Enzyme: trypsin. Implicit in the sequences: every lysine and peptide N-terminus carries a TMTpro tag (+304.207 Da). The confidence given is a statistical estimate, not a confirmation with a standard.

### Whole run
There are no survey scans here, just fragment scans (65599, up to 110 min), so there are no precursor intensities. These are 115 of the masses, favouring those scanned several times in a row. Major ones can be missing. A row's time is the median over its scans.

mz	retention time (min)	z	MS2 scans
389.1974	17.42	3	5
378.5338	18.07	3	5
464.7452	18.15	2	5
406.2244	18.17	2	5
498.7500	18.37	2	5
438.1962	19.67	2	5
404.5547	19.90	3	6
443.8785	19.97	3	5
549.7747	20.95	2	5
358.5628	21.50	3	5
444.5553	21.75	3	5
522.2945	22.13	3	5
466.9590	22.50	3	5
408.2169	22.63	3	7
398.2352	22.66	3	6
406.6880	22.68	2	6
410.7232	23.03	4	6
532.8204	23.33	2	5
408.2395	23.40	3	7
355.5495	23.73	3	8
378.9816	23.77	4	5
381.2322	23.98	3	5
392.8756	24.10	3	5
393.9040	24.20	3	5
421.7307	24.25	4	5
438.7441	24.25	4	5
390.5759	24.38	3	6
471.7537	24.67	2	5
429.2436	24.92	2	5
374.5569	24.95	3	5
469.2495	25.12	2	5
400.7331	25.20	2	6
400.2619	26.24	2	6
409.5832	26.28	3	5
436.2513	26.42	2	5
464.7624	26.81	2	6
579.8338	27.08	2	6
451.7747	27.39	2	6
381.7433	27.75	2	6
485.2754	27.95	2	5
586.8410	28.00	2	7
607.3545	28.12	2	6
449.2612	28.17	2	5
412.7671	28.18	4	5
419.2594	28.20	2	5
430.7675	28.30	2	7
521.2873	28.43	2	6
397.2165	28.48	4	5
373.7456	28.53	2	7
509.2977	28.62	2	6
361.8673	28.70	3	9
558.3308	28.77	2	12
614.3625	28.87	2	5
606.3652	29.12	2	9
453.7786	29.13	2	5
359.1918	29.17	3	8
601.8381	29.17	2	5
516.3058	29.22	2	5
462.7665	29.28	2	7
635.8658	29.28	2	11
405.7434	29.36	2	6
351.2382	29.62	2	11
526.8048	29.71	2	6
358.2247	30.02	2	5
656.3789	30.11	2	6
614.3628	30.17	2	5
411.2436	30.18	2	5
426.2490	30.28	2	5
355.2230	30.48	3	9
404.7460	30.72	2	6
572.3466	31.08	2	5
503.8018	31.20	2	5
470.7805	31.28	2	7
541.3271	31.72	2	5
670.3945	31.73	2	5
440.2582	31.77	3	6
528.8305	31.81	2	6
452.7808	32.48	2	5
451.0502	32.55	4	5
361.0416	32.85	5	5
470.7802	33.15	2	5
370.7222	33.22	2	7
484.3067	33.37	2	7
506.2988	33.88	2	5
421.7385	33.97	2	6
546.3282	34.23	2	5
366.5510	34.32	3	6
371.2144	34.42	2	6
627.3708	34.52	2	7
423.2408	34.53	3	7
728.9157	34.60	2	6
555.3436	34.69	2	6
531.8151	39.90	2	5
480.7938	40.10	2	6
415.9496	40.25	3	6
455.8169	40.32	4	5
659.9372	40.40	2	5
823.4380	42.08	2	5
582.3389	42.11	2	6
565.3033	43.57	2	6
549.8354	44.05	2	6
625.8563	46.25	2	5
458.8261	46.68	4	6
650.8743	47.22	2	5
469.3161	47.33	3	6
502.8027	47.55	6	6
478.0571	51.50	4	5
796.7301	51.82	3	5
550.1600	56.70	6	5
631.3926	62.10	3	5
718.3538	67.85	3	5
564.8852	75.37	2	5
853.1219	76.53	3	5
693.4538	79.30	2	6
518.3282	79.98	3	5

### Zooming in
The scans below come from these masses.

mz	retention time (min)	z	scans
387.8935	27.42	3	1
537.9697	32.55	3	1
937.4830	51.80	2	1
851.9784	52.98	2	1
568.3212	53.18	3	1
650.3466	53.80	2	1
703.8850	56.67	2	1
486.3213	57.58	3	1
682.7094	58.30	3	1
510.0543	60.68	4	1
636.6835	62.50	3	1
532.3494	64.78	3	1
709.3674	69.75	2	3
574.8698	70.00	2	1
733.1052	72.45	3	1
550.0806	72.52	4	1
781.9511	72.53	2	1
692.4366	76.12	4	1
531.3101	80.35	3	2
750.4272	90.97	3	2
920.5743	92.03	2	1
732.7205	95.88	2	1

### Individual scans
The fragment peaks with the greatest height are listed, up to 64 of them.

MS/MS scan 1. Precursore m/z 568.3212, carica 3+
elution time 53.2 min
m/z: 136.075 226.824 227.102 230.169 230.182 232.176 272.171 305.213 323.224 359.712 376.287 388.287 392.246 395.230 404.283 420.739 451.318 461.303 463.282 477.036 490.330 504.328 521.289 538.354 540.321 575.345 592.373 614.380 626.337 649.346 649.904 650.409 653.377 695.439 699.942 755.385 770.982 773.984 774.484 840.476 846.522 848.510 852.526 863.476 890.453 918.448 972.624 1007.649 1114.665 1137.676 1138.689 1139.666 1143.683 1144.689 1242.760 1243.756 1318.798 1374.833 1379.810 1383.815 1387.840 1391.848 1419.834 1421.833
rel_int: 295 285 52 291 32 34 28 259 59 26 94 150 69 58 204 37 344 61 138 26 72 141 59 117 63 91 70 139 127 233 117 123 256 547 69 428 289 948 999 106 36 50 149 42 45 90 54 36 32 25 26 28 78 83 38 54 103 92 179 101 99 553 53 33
Fragment assignments: y1+ at 451.318 | y2+ at 614.380 | y4+ at 840.476 | y4++ at 420.739 | b1+ at 392.246 | b2+ at 521.289 | b3+ at 649.346 | b5+ at 863.476 | immonium Y at 136.075 | whole tag at 305.213
Peptide matches:
1. SEQLTPEYK - 0.90

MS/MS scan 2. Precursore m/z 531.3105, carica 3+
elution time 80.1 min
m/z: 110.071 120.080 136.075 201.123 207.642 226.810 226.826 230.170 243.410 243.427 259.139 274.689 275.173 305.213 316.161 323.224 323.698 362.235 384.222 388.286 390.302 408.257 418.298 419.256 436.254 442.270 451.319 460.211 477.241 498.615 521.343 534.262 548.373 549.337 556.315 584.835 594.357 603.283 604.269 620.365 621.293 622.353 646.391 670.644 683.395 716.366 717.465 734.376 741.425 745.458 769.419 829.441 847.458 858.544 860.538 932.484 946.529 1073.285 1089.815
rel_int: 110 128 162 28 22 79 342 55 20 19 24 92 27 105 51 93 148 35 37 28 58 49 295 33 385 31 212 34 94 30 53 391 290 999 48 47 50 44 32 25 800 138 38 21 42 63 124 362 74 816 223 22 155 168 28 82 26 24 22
Fragment assignments: y5+ at 477.241 | y6+ at 534.262 | y7+ at 621.293 | y8+ at 734.376 | y9+ at 847.458 | y10+ at 946.529 | b1+ at 436.254 | b2+ at 549.337 | b3+ at 646.391 | b4+ at 745.458 | b5+ at 858.544 | y2-NH3+ at 259.139 | y3-NH3+ at 316.161 | y5-NH3+ at 460.211 | y7-H2O+ at 603.283 | y7-NH3+ at 604.269 | y8-H2O+ at 716.366 | a1+ at 408.257 | a2+ at 521.343 | a4+ at 717.465 | int(LS) at 201.123 | whole tag at 305.213
Peptide matches:
1. MIPVILSGGSGTR - 0.99

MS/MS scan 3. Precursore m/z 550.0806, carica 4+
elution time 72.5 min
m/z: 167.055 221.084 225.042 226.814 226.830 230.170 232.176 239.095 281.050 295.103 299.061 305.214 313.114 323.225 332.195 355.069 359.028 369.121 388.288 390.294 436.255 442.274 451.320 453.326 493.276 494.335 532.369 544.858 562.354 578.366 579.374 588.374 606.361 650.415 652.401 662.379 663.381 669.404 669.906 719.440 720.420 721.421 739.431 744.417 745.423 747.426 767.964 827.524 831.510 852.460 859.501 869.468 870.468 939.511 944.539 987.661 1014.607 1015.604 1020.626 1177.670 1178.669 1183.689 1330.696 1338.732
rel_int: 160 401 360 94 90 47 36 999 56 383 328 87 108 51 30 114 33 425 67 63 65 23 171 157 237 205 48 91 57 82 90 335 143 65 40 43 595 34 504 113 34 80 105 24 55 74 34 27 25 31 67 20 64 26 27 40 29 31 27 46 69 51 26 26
Fragment assignments: y6+ at 987.661 | y6++ at 494.335 | y7++ at 544.858 | y8++ at 588.374 | y9++ at 669.906 | y10++ at 719.440 | y11++ at 767.964 | b1+ at 436.255 | b2+ at 493.276 | b3+ at 606.361 | b4+ at 663.381 | b6+ at 859.501 | y8-H2O++ at 579.374 | a3+ at 578.366 | a6+ at 831.510 | whole tag at 305.214
Peptide matches:
1. MGLGPVYSTPVALKR - 0.99
Likely also present: AYLSMMAQK, 3+, precursor 550.98. Ions: y1+ at 451.320 | y3+ at 650.415 | b3+ at 652.401 | b4+ at 739.431 | b5+ at 870.468

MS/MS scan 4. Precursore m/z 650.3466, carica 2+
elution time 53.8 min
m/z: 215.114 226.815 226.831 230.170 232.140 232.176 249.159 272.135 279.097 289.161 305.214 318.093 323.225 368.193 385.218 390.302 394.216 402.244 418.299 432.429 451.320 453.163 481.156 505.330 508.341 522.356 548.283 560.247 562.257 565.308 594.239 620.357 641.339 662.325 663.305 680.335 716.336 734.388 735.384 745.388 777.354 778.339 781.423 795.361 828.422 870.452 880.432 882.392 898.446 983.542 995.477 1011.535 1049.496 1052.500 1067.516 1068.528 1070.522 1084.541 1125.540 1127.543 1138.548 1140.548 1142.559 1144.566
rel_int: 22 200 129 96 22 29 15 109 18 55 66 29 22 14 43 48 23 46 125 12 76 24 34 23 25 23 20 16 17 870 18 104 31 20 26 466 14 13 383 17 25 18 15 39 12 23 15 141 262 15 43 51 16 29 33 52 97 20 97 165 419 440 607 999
Fragment assignments: y2+ at 232.140 | y3+ at 289.161 | y4+ at 402.244 | y5+ at 565.308 | y6+ at 680.335 | y7+ at 795.361 | y8+ at 882.392 | b1+ at 418.299 | b2+ at 505.330 | b3+ at 620.357 | b4+ at 735.384 | b5+ at 898.446 | b6+ at 1011.535 | y2-NH3+ at 215.114 | y3-NH3+ at 272.135 | y4-NH3+ at 385.218 | y5-NH3+ at 548.283 | y6-H2O+ at 662.325 | y6-NH3+ at 663.305 | y7-H2O+ at 777.354 | y7-NH3+ at 778.339 | b5-H2O+ at 880.432 | a1+ at 390.302 | a5+ at 870.452 | parent-H2O++ at 641.339 | int(DY) at 279.097 | int(SDD) at 318.093 | int(SDDY) at 481.156 | whole tag at 305.214
Peptide matches:
1. LSDDYIGGR - 0.99

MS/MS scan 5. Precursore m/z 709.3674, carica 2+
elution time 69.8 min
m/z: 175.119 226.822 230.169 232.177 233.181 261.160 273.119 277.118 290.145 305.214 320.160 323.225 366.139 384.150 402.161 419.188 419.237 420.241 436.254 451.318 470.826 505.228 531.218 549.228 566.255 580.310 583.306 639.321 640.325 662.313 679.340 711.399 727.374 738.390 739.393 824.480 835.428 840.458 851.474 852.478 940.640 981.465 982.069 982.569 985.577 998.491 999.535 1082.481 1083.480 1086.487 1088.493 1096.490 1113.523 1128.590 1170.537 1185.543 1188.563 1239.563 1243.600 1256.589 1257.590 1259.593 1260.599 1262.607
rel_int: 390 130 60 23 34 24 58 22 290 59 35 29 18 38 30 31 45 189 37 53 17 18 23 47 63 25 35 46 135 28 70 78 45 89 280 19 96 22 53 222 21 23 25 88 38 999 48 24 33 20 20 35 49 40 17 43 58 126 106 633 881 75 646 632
Fragment assignments: y1+ at 175.119 | y2+ at 290.145 | y3+ at 419.188 | y4+ at 566.255 | y5+ at 679.340 | y7+ at 835.428 | y8+ at 998.491 | b1+ at 420.241 | b2+ at 583.306 | b3+ at 640.325 | b4+ at 739.393 | b5+ at 852.478 | b7+ at 1128.590 | y2-NH3+ at 273.119 | y3-NH3+ at 402.161 | y4-NH3+ at 549.228 | y5-NH3+ at 662.313 | y8-NH3+ at 981.465 | a4+ at 711.399 | a5+ at 824.480 | int(LF) at 261.160 | int(FE) at 277.118 | int(YGV) at 320.160 | int(LFED) at 505.228 | whole tag at 305.214
Peptide matches:
1. DYGVLFEDR - 0.99
Likely also present: MSGFLGSTVGKK, 3+, precursor 708.76. Ions: y1+ at 451.318 | b3+ at 580.310 | b4+ at 727.374 | b5+ at 840.458 | y3+ at 940.640

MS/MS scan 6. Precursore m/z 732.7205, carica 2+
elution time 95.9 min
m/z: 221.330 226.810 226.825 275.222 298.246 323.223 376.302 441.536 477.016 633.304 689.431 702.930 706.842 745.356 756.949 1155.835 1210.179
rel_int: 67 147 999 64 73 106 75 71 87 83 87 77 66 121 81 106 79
Fragment assignments: none
Peptide matches: no peptide assigned

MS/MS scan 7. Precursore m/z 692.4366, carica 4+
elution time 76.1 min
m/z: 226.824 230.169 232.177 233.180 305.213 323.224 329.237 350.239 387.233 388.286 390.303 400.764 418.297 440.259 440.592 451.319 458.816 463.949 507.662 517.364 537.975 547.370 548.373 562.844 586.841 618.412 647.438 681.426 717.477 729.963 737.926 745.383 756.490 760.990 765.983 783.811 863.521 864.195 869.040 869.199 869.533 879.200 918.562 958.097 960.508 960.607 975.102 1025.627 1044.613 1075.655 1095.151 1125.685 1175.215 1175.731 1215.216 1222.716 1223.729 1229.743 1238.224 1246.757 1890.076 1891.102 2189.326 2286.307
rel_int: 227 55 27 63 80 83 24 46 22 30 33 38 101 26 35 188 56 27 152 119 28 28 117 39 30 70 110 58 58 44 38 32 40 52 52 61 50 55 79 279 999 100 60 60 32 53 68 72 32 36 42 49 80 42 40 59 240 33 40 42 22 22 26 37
Fragment assignments: y1+ at 451.319 | y3+ at 647.438 | y5++ at 458.816 | y8++ at 760.990 | y8+++ at 507.662 | y11++ at 918.562 | y12++ at 975.102 | y13++ at 1025.627 | y15++ at 1125.685 | y16++ at 1175.215 | y16+++ at 783.811 | b1+ at 418.297 | b2+ at 517.364 | b3+ at 618.412 | b4+ at 717.477 | b9+ at 1246.757 | a1+ at 390.303 | whole tag at 305.213
Peptide matches:
1. IVTVTLVTDKGDRIPVK - 0.99

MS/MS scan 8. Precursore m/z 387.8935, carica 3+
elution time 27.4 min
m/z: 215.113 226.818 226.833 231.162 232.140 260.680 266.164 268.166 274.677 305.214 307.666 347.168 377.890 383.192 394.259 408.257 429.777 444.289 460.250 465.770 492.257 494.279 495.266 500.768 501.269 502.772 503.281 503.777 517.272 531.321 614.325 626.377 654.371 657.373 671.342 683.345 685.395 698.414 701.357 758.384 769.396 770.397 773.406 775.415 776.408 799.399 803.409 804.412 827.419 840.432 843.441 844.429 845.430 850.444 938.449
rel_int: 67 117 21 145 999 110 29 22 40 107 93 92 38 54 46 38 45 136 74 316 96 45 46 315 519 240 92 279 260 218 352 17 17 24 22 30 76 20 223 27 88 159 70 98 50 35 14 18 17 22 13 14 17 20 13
Fragment assignments: y2+ at 232.140 | y3+ at 347.168 | y4+ at 460.250 | y5+ at 517.272 | y6+ at 614.325 | y6++ at 307.666 | y7+ at 701.357 | b1++ at 231.162 | b2++ at 274.677 | b5++ at 408.257 | b6++ at 465.770 | b7++ at 494.279 | y2-NH3+ at 215.113 | y7-H2O+ at 683.345 | b2-NH3+ at 531.321 | b2-NH3++ at 266.164 | b4-NH3+ at 685.395 | int(PGL) at 268.166 | int(PGLD) at 383.192 | whole tag at 305.214
Peptide matches:
1. RSPGLDGR - 0.99

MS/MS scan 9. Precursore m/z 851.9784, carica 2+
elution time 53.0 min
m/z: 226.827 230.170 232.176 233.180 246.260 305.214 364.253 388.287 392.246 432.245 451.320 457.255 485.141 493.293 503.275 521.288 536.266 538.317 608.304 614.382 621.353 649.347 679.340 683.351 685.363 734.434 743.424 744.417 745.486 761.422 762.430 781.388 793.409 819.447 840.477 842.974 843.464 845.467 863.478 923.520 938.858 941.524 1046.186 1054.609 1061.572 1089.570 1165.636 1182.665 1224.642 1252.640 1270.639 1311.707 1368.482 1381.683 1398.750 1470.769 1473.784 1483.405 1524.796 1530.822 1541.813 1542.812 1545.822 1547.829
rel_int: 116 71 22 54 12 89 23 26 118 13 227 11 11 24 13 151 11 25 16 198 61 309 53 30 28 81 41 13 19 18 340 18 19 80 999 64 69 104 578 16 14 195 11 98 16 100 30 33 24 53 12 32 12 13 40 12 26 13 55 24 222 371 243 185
Same neutral mass as scan 1, in a different charge state and at about the same time. The peaks in common include that scan's b1+, b2+, b3+, b5+, y1+, y2+ and y4+.
Fragment assignments: y1+ at 451.320 | y2+ at 614.382 | y3+ at 743.424 | y4+ at 840.477 | y5+ at 941.524 | y6+ at 1054.609 | y7+ at 1182.665 | y8+ at 1311.707 | b1+ at 392.246 | b2+ at 521.288 | b3+ at 649.347 | b4+ at 762.430 | b5+ at 863.478 | b7+ at 1089.570 | b8+ at 1252.640 | y5-H2O+ at 923.520 | y7-NH3+ at 1165.636 | b2-H2O+ at 503.275 | b4-H2O+ at 744.417 | b5-H2O+ at 845.467 | a1+ at 364.253 | a2+ at 493.293 | a3+ at 621.353 | a4+ at 734.434 | a7+ at 1061.572 | a8+ at 1224.642 | parent-H2O++ at 842.974 | parent-NH3++ at 843.464 | whole tag at 305.214
Peptide matches:
1. SEQLTPEYK - 0.99

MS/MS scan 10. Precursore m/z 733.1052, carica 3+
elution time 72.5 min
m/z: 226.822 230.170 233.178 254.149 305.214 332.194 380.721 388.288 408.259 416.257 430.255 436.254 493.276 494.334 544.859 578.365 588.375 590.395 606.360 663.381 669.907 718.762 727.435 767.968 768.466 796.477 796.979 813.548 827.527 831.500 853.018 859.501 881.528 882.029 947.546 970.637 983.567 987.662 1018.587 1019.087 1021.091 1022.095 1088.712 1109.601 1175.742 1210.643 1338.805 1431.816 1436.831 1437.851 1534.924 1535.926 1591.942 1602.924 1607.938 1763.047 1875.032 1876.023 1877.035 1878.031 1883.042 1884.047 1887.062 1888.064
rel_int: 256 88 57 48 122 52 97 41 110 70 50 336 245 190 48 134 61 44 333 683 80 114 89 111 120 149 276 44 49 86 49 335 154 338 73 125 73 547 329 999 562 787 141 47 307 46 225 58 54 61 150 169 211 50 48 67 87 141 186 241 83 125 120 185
Same neutral mass as scan 3, in a different charge state and at about the same time. The peaks in common include scan 3's b4+, b6+, y6+, y6++, y7++, y8++, y9++ and y11++.
Fragment assignments: y6+ at 987.662 | y6++ at 494.334 | y7+ at 1088.712 | y7++ at 544.859 | y8+ at 1175.742 | y8++ at 588.375 | y9+ at 1338.805 | y9++ at 669.907 | y11+ at 1534.924 | y11++ at 767.968 | y12+ at 1591.942 | y12++ at 796.477 | y13++ at 853.018 | y14++ at 881.528 | b1+ at 436.254 | b2+ at 493.276 | b3+ at 606.360 | b4+ at 663.381 | b6+ at 859.501 | b8+ at 1109.601 | b9+ at 1210.643 | y2-NH3+ at 590.395 | y6-NH3+ at 970.637 | a1+ at 408.259 | a3+ at 578.365 | parent-NH3+++ at 727.435 | int(GPV) at 254.149 | int(PVALK) at 813.548 | whole tag at 305.214 | y11++ isotope at 768.466 | y12++ isotope at 796.979 | y11+ isotope at 1535.926
Peptide matches:
1. MGLGPVYSTPVALKR - 0.99

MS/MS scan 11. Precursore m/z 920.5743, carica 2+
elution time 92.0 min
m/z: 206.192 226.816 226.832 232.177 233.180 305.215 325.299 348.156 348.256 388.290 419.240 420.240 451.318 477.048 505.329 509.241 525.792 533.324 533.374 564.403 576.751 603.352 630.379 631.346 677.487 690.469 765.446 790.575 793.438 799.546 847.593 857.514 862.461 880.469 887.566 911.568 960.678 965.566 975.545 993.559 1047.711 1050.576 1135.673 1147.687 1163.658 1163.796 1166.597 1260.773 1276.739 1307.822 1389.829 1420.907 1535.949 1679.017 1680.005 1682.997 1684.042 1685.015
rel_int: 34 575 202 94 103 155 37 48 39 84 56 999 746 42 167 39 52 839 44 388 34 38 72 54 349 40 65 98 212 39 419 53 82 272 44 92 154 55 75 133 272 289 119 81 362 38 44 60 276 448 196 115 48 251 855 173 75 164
Fragment assignments: y1+ at 451.318 | y2+ at 564.403 | y3+ at 677.487 | y4+ at 790.575 | y5+ at 847.593 | y6+ at 960.678 | y7+ at 1047.711 | y9+ at 1307.822 | y10+ at 1420.907 | b1+ at 420.240 | b2+ at 533.324 | b3+ at 630.379 | b4+ at 793.438 | b5+ at 880.469 | b6+ at 993.559 | b7+ at 1050.576 | b8+ at 1163.658 | b9+ at 1276.739 | b10+ at 1389.829 | b5-H2O+ at 862.461 | b6-H2O+ at 975.545 | a2+ at 505.329 | a4+ at 765.446 | a6+ at 965.566 | a8+ at 1135.673 | parent-H2O++ at 911.568 | int(PYS) at 348.156 | int(PYSLGL) at 631.346 | whole tag at 305.215
Peptide matches:
1. DLPYSLGLLLK - 0.99

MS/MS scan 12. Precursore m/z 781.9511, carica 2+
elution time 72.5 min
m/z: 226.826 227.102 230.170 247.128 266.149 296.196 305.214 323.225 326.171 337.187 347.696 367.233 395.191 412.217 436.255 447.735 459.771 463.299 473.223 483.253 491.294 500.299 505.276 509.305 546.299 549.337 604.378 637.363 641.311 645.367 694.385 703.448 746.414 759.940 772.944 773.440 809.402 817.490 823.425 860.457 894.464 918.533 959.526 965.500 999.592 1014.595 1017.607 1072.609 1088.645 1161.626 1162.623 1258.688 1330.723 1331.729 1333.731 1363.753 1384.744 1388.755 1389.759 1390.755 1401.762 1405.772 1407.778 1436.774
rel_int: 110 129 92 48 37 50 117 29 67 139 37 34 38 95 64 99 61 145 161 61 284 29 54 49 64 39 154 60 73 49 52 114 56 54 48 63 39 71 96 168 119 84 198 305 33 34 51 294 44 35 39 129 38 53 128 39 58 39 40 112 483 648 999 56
Fragment assignments: y5+ at 546.299 | y6+ at 645.367 | y7+ at 746.414 | y8+ at 860.457 | y9+ at 959.526 | y10+ at 1072.609 | b1+ at 491.294 | b2+ at 604.378 | b3+ at 703.448 | b4+ at 817.490 | b5+ at 918.533 | b6+ at 1017.607 | b7+ at 1088.645 | b6-H2O+ at 999.592 | a1+ at 463.299 | parent-H2O++ at 772.944 | parent-NH3++ at 773.440 | whole tag at 305.214
Peptide matches:
1. WLVNTVATQAR - 0.99

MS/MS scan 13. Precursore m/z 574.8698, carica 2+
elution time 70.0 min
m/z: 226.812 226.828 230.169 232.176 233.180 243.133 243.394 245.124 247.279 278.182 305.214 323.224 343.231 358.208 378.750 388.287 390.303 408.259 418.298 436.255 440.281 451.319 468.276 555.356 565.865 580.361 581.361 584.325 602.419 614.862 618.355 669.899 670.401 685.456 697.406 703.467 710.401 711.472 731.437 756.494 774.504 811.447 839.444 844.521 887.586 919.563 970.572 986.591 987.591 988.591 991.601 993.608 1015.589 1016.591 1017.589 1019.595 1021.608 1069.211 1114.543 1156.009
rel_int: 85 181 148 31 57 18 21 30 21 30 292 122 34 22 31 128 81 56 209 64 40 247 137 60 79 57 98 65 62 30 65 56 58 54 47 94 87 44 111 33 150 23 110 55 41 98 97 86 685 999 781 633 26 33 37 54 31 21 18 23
Fragment assignments: y6+ at 618.355 | y7+ at 731.437 | b1+ at 418.298 | b3+ at 602.419 | b4+ at 703.467 | b5+ at 774.504 | b6+ at 887.586 | y2-NH3+ at 245.124 | y3-NH3+ at 358.208 | b4-H2O+ at 685.456 | b5-H2O+ at 756.494 | a1+ at 390.303 | parent-H2O++ at 565.865 | whole tag at 305.214
Peptide matches:
1. ILATALSR - 0.90

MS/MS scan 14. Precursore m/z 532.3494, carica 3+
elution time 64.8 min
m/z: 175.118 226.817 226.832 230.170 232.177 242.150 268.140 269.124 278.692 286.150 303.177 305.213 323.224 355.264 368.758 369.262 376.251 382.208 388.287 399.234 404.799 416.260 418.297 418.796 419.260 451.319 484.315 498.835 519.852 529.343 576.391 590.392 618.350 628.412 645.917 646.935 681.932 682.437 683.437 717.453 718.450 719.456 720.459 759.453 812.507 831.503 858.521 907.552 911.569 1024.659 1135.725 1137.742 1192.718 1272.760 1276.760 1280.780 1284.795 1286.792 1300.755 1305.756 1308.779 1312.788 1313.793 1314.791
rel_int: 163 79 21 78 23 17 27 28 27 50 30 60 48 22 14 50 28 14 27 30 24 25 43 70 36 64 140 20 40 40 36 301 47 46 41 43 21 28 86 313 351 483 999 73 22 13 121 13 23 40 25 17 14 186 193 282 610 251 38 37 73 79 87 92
Fragment assignments: y1+ at 175.118 | y2+ at 303.177 | y3+ at 416.260 | y4+ at 529.343 | y5+ at 628.412 | y6+ at 759.453 | y7+ at 858.521 | b1++ at 369.262 | b2++ at 418.796 | b3++ at 484.315 | b5++ at 590.392 | b6++ at 646.935 | y2-NH3+ at 286.150 | y3-NH3+ at 399.234 | whole tag at 305.213
Peptide matches:
1. KVMVLIQR - 0.99

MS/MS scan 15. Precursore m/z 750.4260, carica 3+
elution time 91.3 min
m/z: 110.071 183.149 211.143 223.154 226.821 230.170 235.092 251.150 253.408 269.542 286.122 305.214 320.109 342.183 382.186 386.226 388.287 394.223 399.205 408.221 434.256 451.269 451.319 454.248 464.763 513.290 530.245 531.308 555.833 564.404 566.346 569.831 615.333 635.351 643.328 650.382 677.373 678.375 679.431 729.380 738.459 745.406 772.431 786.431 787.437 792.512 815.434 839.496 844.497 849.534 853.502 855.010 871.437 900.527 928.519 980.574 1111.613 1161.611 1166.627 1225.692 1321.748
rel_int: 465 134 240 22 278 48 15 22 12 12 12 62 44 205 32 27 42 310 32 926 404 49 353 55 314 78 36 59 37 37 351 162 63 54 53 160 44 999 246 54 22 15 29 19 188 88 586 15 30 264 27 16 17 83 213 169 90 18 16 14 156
Fragment assignments: y1+ at 451.319 | y2+ at 566.346 | y3+ at 679.431 | y4+ at 792.512 | y5+ at 849.534 | y6+ at 980.574 | y7+ at 1111.613 | y9+ at 1321.748 | b1+ at 434.256 | b2+ at 531.308 | b3+ at 678.375 | b4+ at 815.434 | b4++ at 408.221 | b5+ at 928.519 | b5++ at 464.763 | b6++ at 513.290 | b7++ at 569.831 | b8++ at 635.351 | b10++ at 729.380 | a3+ at 650.382 | a4+ at 787.437 | a5+ at 900.527 | int(IP-CO) at 183.149 | int(IP) at 211.143 | int(HI-CO) at 223.154 | int(HI) at 251.150 | int(MMG) at 320.109 | int(PLM) at 342.183 | int(PFH) at 382.186 | int(PLMMG) at 530.245 | int(PLMMGL) at 643.328 | immonium H at 110.071 | whole tag at 305.214
Peptide matches:
1. EPFHIPLMMGLLDK - 0.99

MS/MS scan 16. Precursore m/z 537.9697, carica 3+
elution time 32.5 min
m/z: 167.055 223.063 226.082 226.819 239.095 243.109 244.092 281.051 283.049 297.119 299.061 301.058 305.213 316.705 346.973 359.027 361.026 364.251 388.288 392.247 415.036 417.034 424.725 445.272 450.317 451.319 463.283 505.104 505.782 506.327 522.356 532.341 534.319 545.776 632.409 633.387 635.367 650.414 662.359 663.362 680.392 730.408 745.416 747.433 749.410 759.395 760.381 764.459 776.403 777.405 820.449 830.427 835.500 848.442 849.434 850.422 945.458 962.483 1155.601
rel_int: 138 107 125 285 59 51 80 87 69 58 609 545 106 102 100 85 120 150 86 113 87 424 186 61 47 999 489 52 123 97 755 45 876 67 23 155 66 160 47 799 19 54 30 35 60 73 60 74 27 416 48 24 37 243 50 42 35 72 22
Fragment assignments: y1+ at 451.319 | y2+ at 522.356 | y3+ at 650.414 | y4+ at 764.459 | y5+ at 835.500 | b1+ at 392.247 | b2+ at 463.283 | b3+ at 534.319 | b4+ at 663.362 | b5+ at 777.405 | b6+ at 848.442 | b7+ at 962.483 | y3-NH3+ at 633.387 | y4-NH3+ at 747.433 | b2-H2O+ at 445.272 | b5-H2O+ at 759.395 | b5-NH3+ at 760.381 | b6-H2O+ at 830.427 | b7-NH3+ at 945.458 | a1+ at 364.251 | a3+ at 506.327 | a4+ at 635.367 | a5+ at 749.410 | a6+ at 820.449 | int(EN-H2O) at 226.082 | int(NQ) at 243.109 | int(EN) at 244.092 | whole tag at 305.213
Peptide matches:
1. SAAENANQAK - 0.99

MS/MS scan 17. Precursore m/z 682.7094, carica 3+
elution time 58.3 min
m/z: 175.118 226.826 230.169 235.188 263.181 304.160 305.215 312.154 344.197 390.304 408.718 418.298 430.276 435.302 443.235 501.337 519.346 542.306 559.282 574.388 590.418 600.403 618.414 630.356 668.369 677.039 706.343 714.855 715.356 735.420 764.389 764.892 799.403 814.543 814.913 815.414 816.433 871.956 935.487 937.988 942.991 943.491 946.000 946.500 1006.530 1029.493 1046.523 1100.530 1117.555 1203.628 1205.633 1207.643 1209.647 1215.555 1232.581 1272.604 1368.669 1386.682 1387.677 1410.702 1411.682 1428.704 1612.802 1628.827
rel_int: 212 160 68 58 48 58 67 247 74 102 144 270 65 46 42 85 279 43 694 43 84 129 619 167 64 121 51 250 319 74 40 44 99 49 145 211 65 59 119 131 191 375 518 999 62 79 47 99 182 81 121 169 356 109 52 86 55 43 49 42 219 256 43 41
Fragment assignments: y1+ at 175.118 | y2+ at 304.160 | y5++ at 344.197 | y6+ at 816.433 | y6++ at 408.718 | y8+ at 1046.523 | y9+ at 1117.555 | y9++ at 559.282 | y10+ at 1232.581 | y12+ at 1428.704 | y12++ at 714.855 | y13++ at 764.389 | y14+ at 1628.827 | y14++ at 814.913 | b1+ at 418.298 | b2+ at 519.346 | b3+ at 618.414 | y3-NH3+ at 443.235 | y4-NH3+ at 542.306 | y6-NH3+ at 799.403 | y8-NH3+ at 1029.493 | y9-NH3+ at 1100.530 | y10-NH3+ at 1215.555 | y12-H2O+ at 1410.702 | y12-NH3+ at 1411.682 | y12-NH3++ at 706.343 | b2-H2O+ at 501.337 | b3-H2O+ at 600.403 | a1+ at 390.304 | a3+ at 590.418 | parent-NH3+++ at 677.039 | int(PVD) at 312.154 | whole tag at 305.215 | y12++ isotope at 715.356 | y13++ isotope at 764.892 | y14++ isotope at 815.414
Peptide matches:
1. ITVPVDATEEQVRER - 0.99

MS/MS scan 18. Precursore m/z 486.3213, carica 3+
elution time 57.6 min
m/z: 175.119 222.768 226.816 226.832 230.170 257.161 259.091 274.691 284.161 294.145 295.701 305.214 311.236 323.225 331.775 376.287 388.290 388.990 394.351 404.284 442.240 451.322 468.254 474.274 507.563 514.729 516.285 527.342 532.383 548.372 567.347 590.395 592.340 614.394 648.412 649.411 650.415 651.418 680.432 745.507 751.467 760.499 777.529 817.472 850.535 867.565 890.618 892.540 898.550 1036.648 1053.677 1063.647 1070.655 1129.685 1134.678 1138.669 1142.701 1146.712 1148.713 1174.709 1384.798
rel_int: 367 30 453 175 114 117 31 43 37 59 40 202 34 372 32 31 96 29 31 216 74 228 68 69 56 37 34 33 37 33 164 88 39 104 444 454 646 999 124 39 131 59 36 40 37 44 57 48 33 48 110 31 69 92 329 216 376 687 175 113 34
Fragment assignments: y1+ at 175.119 | y4+ at 777.529 | y5+ at 890.618 | y6+ at 1053.677 | y6++ at 527.342 | b1+ at 404.284 | b2+ at 567.347 | b3+ at 680.432 | b4+ at 751.467 | b5+ at 850.535 | y2-NH3+ at 590.395 | y2-NH3++ at 295.701 | y4-NH3+ at 760.499 | y6-NH3+ at 1036.648 | a1+ at 376.287 | whole tag at 305.214
Peptide matches:
1. VYLAVKR - 0.99

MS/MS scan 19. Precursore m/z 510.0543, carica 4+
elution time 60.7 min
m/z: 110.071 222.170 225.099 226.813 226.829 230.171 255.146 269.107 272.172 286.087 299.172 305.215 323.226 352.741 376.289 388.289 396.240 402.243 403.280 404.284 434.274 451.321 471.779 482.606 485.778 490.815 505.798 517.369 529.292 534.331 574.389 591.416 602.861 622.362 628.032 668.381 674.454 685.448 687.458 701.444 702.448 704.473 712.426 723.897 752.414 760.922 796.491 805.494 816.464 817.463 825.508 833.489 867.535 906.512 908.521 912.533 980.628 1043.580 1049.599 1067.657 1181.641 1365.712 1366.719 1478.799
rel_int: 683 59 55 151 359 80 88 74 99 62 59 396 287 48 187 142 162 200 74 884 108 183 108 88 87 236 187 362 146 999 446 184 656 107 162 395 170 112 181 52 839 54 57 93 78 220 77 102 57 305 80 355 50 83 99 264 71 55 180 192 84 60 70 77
Fragment assignments: y2+ at 272.172 | y3+ at 704.473 | y3++ at 352.741 | y4+ at 867.535 | y4++ at 434.274 | y5+ at 980.628 | y5++ at 490.815 | y6+ at 1067.657 | y6++ at 534.331 | y7++ at 602.861 | y7+++ at 402.243 | y8++ at 668.381 | y10++ at 760.922 | y11++ at 817.463 | b1+ at 404.284 | b2+ at 517.369 | b3+ at 574.389 | b4+ at 702.448 | b5+ at 833.489 | b6++ at 485.778 | b7++ at 529.292 | y2-NH3+ at 255.146 | y9-NH3++ at 723.897 | y10-NH3++ at 752.414 | b5-NH3+ at 816.464 | a1+ at 376.289 | a4+ at 674.454 | a5+ at 805.494 | parent-NH3++++ at 505.798 | int(HS) at 225.099 | int(MH) at 269.107 | int(LGQ) at 299.172 | int(SLYK) at 796.491 | immonium H at 110.071 | whole tag at 305.215
Peptide matches:
1. VLGQMHSLYKPR - 0.99

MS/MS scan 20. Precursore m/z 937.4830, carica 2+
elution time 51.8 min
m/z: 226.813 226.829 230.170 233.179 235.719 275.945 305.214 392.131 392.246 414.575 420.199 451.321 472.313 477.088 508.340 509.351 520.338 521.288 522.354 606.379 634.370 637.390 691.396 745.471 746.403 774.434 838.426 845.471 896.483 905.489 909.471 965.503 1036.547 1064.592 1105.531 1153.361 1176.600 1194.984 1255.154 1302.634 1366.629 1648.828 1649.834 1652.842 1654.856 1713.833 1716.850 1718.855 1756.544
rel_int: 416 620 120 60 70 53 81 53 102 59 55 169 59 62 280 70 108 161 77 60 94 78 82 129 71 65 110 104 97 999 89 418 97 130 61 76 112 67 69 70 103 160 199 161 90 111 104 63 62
Fragment assignments: y1+ at 451.321 | y2+ at 508.340 | y6+ at 965.503 | y7+ at 1036.547 | b1+ at 392.246 | b2+ at 521.288 | b3+ at 634.370 | b4+ at 691.396 | b5+ at 838.426 | b6+ at 909.471 | b10+ at 1366.629 | y9-CH4SO+ at 1176.600 | b5-CH4SO+ at 774.434 | b6-CH4SO+ at 845.471 | b10-CH4SO+ at 1302.634 | a3+ at 606.379 | parent-CH4SO++ at 905.489 | whole tag at 305.214
Peptide matches:
1. SELGM(+15.99)APMNDGK - 0.99

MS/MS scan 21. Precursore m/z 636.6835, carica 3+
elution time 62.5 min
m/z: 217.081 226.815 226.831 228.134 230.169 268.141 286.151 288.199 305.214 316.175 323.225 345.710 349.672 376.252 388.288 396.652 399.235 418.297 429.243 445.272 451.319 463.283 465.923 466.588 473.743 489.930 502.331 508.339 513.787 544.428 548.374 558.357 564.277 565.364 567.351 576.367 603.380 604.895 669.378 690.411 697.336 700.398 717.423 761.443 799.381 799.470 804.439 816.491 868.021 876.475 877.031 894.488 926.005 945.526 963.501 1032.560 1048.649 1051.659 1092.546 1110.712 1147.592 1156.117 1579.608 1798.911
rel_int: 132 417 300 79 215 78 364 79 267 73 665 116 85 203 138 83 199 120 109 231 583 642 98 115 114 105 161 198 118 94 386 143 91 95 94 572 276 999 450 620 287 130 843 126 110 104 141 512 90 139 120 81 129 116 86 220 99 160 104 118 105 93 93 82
Fragment assignments: y2+ at 288.199 | y4+ at 502.331 | y5+ at 603.380 | y6+ at 717.423 | y7+ at 816.491 | y8+ at 945.526 | y9+ at 1032.560 | y10+ at 1147.592 | b1+ at 376.252 | b2+ at 463.283 | b3+ at 576.367 | b4+ at 690.411 | b5+ at 761.443 | b6+ at 876.475 | b7+ at 963.501 | b8+ at 1092.546 | y6-NH3+ at 700.398 | y7-NH3+ at 799.470 | b2-H2O+ at 445.272 | b3-H2O+ at 558.357 | a3+ at 548.374 | int(SE) at 217.081 | int(LN) at 228.134 | whole tag at 305.214
Peptide matches:
1. ASLNADSEVNTTLIR - 0.99

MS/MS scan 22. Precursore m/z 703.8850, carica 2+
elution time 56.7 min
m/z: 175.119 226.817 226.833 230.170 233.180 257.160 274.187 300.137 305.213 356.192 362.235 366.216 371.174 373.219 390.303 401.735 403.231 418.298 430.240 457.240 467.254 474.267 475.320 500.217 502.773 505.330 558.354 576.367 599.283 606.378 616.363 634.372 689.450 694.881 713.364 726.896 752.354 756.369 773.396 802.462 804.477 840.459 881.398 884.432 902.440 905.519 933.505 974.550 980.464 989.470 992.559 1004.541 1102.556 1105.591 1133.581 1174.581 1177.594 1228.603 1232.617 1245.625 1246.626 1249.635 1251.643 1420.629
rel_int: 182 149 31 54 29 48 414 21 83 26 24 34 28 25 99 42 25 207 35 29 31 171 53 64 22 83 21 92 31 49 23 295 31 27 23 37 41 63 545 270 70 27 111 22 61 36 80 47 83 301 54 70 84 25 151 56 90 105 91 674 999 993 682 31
Fragment assignments: y1+ at 175.119 | y2+ at 274.187 | y3+ at 403.231 | y4+ at 474.267 | y7+ at 773.396 | y8+ at 902.440 | y9+ at 989.470 | b1+ at 418.298 | b2+ at 505.330 | b3+ at 634.372 | b5+ at 802.462 | b6+ at 933.505 | b7+ at 1004.541 | b8+ at 1133.581 | y2-NH3+ at 257.160 | y4-NH3+ at 457.240 | y7-NH3+ at 756.369 | y8-H2O+ at 884.432 | b3-H2O+ at 616.363 | a1+ at 390.303 | a3+ at 606.378 | a8+ at 1105.591 | parent-H2O++ at 694.881 | int(PAM) at 300.137 | int(PAMA) at 371.174 | int(PAMAE) at 500.217 | int(PAMAEV) at 599.283 | whole tag at 305.213
Peptide matches:
1. LSEPAMAEVR - 0.99

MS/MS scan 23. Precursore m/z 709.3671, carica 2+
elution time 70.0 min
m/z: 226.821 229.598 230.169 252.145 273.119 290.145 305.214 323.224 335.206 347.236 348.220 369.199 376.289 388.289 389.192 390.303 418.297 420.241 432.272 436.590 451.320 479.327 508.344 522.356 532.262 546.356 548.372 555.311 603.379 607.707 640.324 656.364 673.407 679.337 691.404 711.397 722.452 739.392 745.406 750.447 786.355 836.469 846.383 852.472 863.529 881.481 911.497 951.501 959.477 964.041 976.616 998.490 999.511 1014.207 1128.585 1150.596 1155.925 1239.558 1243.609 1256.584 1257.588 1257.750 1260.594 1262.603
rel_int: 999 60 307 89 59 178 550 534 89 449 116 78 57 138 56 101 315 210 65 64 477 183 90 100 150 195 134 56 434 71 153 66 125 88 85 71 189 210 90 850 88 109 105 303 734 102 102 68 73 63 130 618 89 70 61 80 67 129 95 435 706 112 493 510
Same precursor as scan 5 and at about the same time. The peaks in common include scan 5's b1+, b3+, b4+, b5+, b7+, y2+, y5+ and y8+.
Fragment assignments: y2+ at 290.145 | y5+ at 679.337 | y8+ at 998.490 | b1+ at 420.241 | b3+ at 640.324 | b4+ at 739.392 | b5+ at 852.472 | b7+ at 1128.585 | b8+ at 1243.609 | y2-NH3+ at 273.119 | a2+ at 555.311 | a4+ at 711.397 | whole tag at 305.214
Peptide matches:
1. DYGVLFEDR - 0.90

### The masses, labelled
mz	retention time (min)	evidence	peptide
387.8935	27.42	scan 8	RSPGLDGR
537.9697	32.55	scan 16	SAAENANQAK
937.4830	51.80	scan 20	SELGM(+15.99)APMNDGK
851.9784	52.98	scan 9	SEQLTPEYK
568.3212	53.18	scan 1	SEQLTPEYK
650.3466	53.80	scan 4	LSDDYIGGR
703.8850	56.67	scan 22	LSEPAMAEVR
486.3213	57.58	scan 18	VYLAVKR
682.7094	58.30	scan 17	ITVPVDATEEQVRER
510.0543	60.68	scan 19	VLGQMHSLYKPR
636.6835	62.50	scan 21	ASLNADSEVNTTLIR
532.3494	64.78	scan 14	KVMVLIQR
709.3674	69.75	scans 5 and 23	DYGVLFEDR
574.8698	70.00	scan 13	ILATALSR
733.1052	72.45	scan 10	MGLGPVYSTPVALKR
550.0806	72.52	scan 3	MGLGPVYSTPVALKR
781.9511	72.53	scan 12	WLVNTVATQAR
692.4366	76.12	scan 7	IVTVTLVTDKGDRIPVK
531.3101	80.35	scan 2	MIPVILSGGSGTR
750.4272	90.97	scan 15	EPFHIPLMMGLLDK
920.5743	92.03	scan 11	DLPYSLGLLLK
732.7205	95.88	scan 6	unknown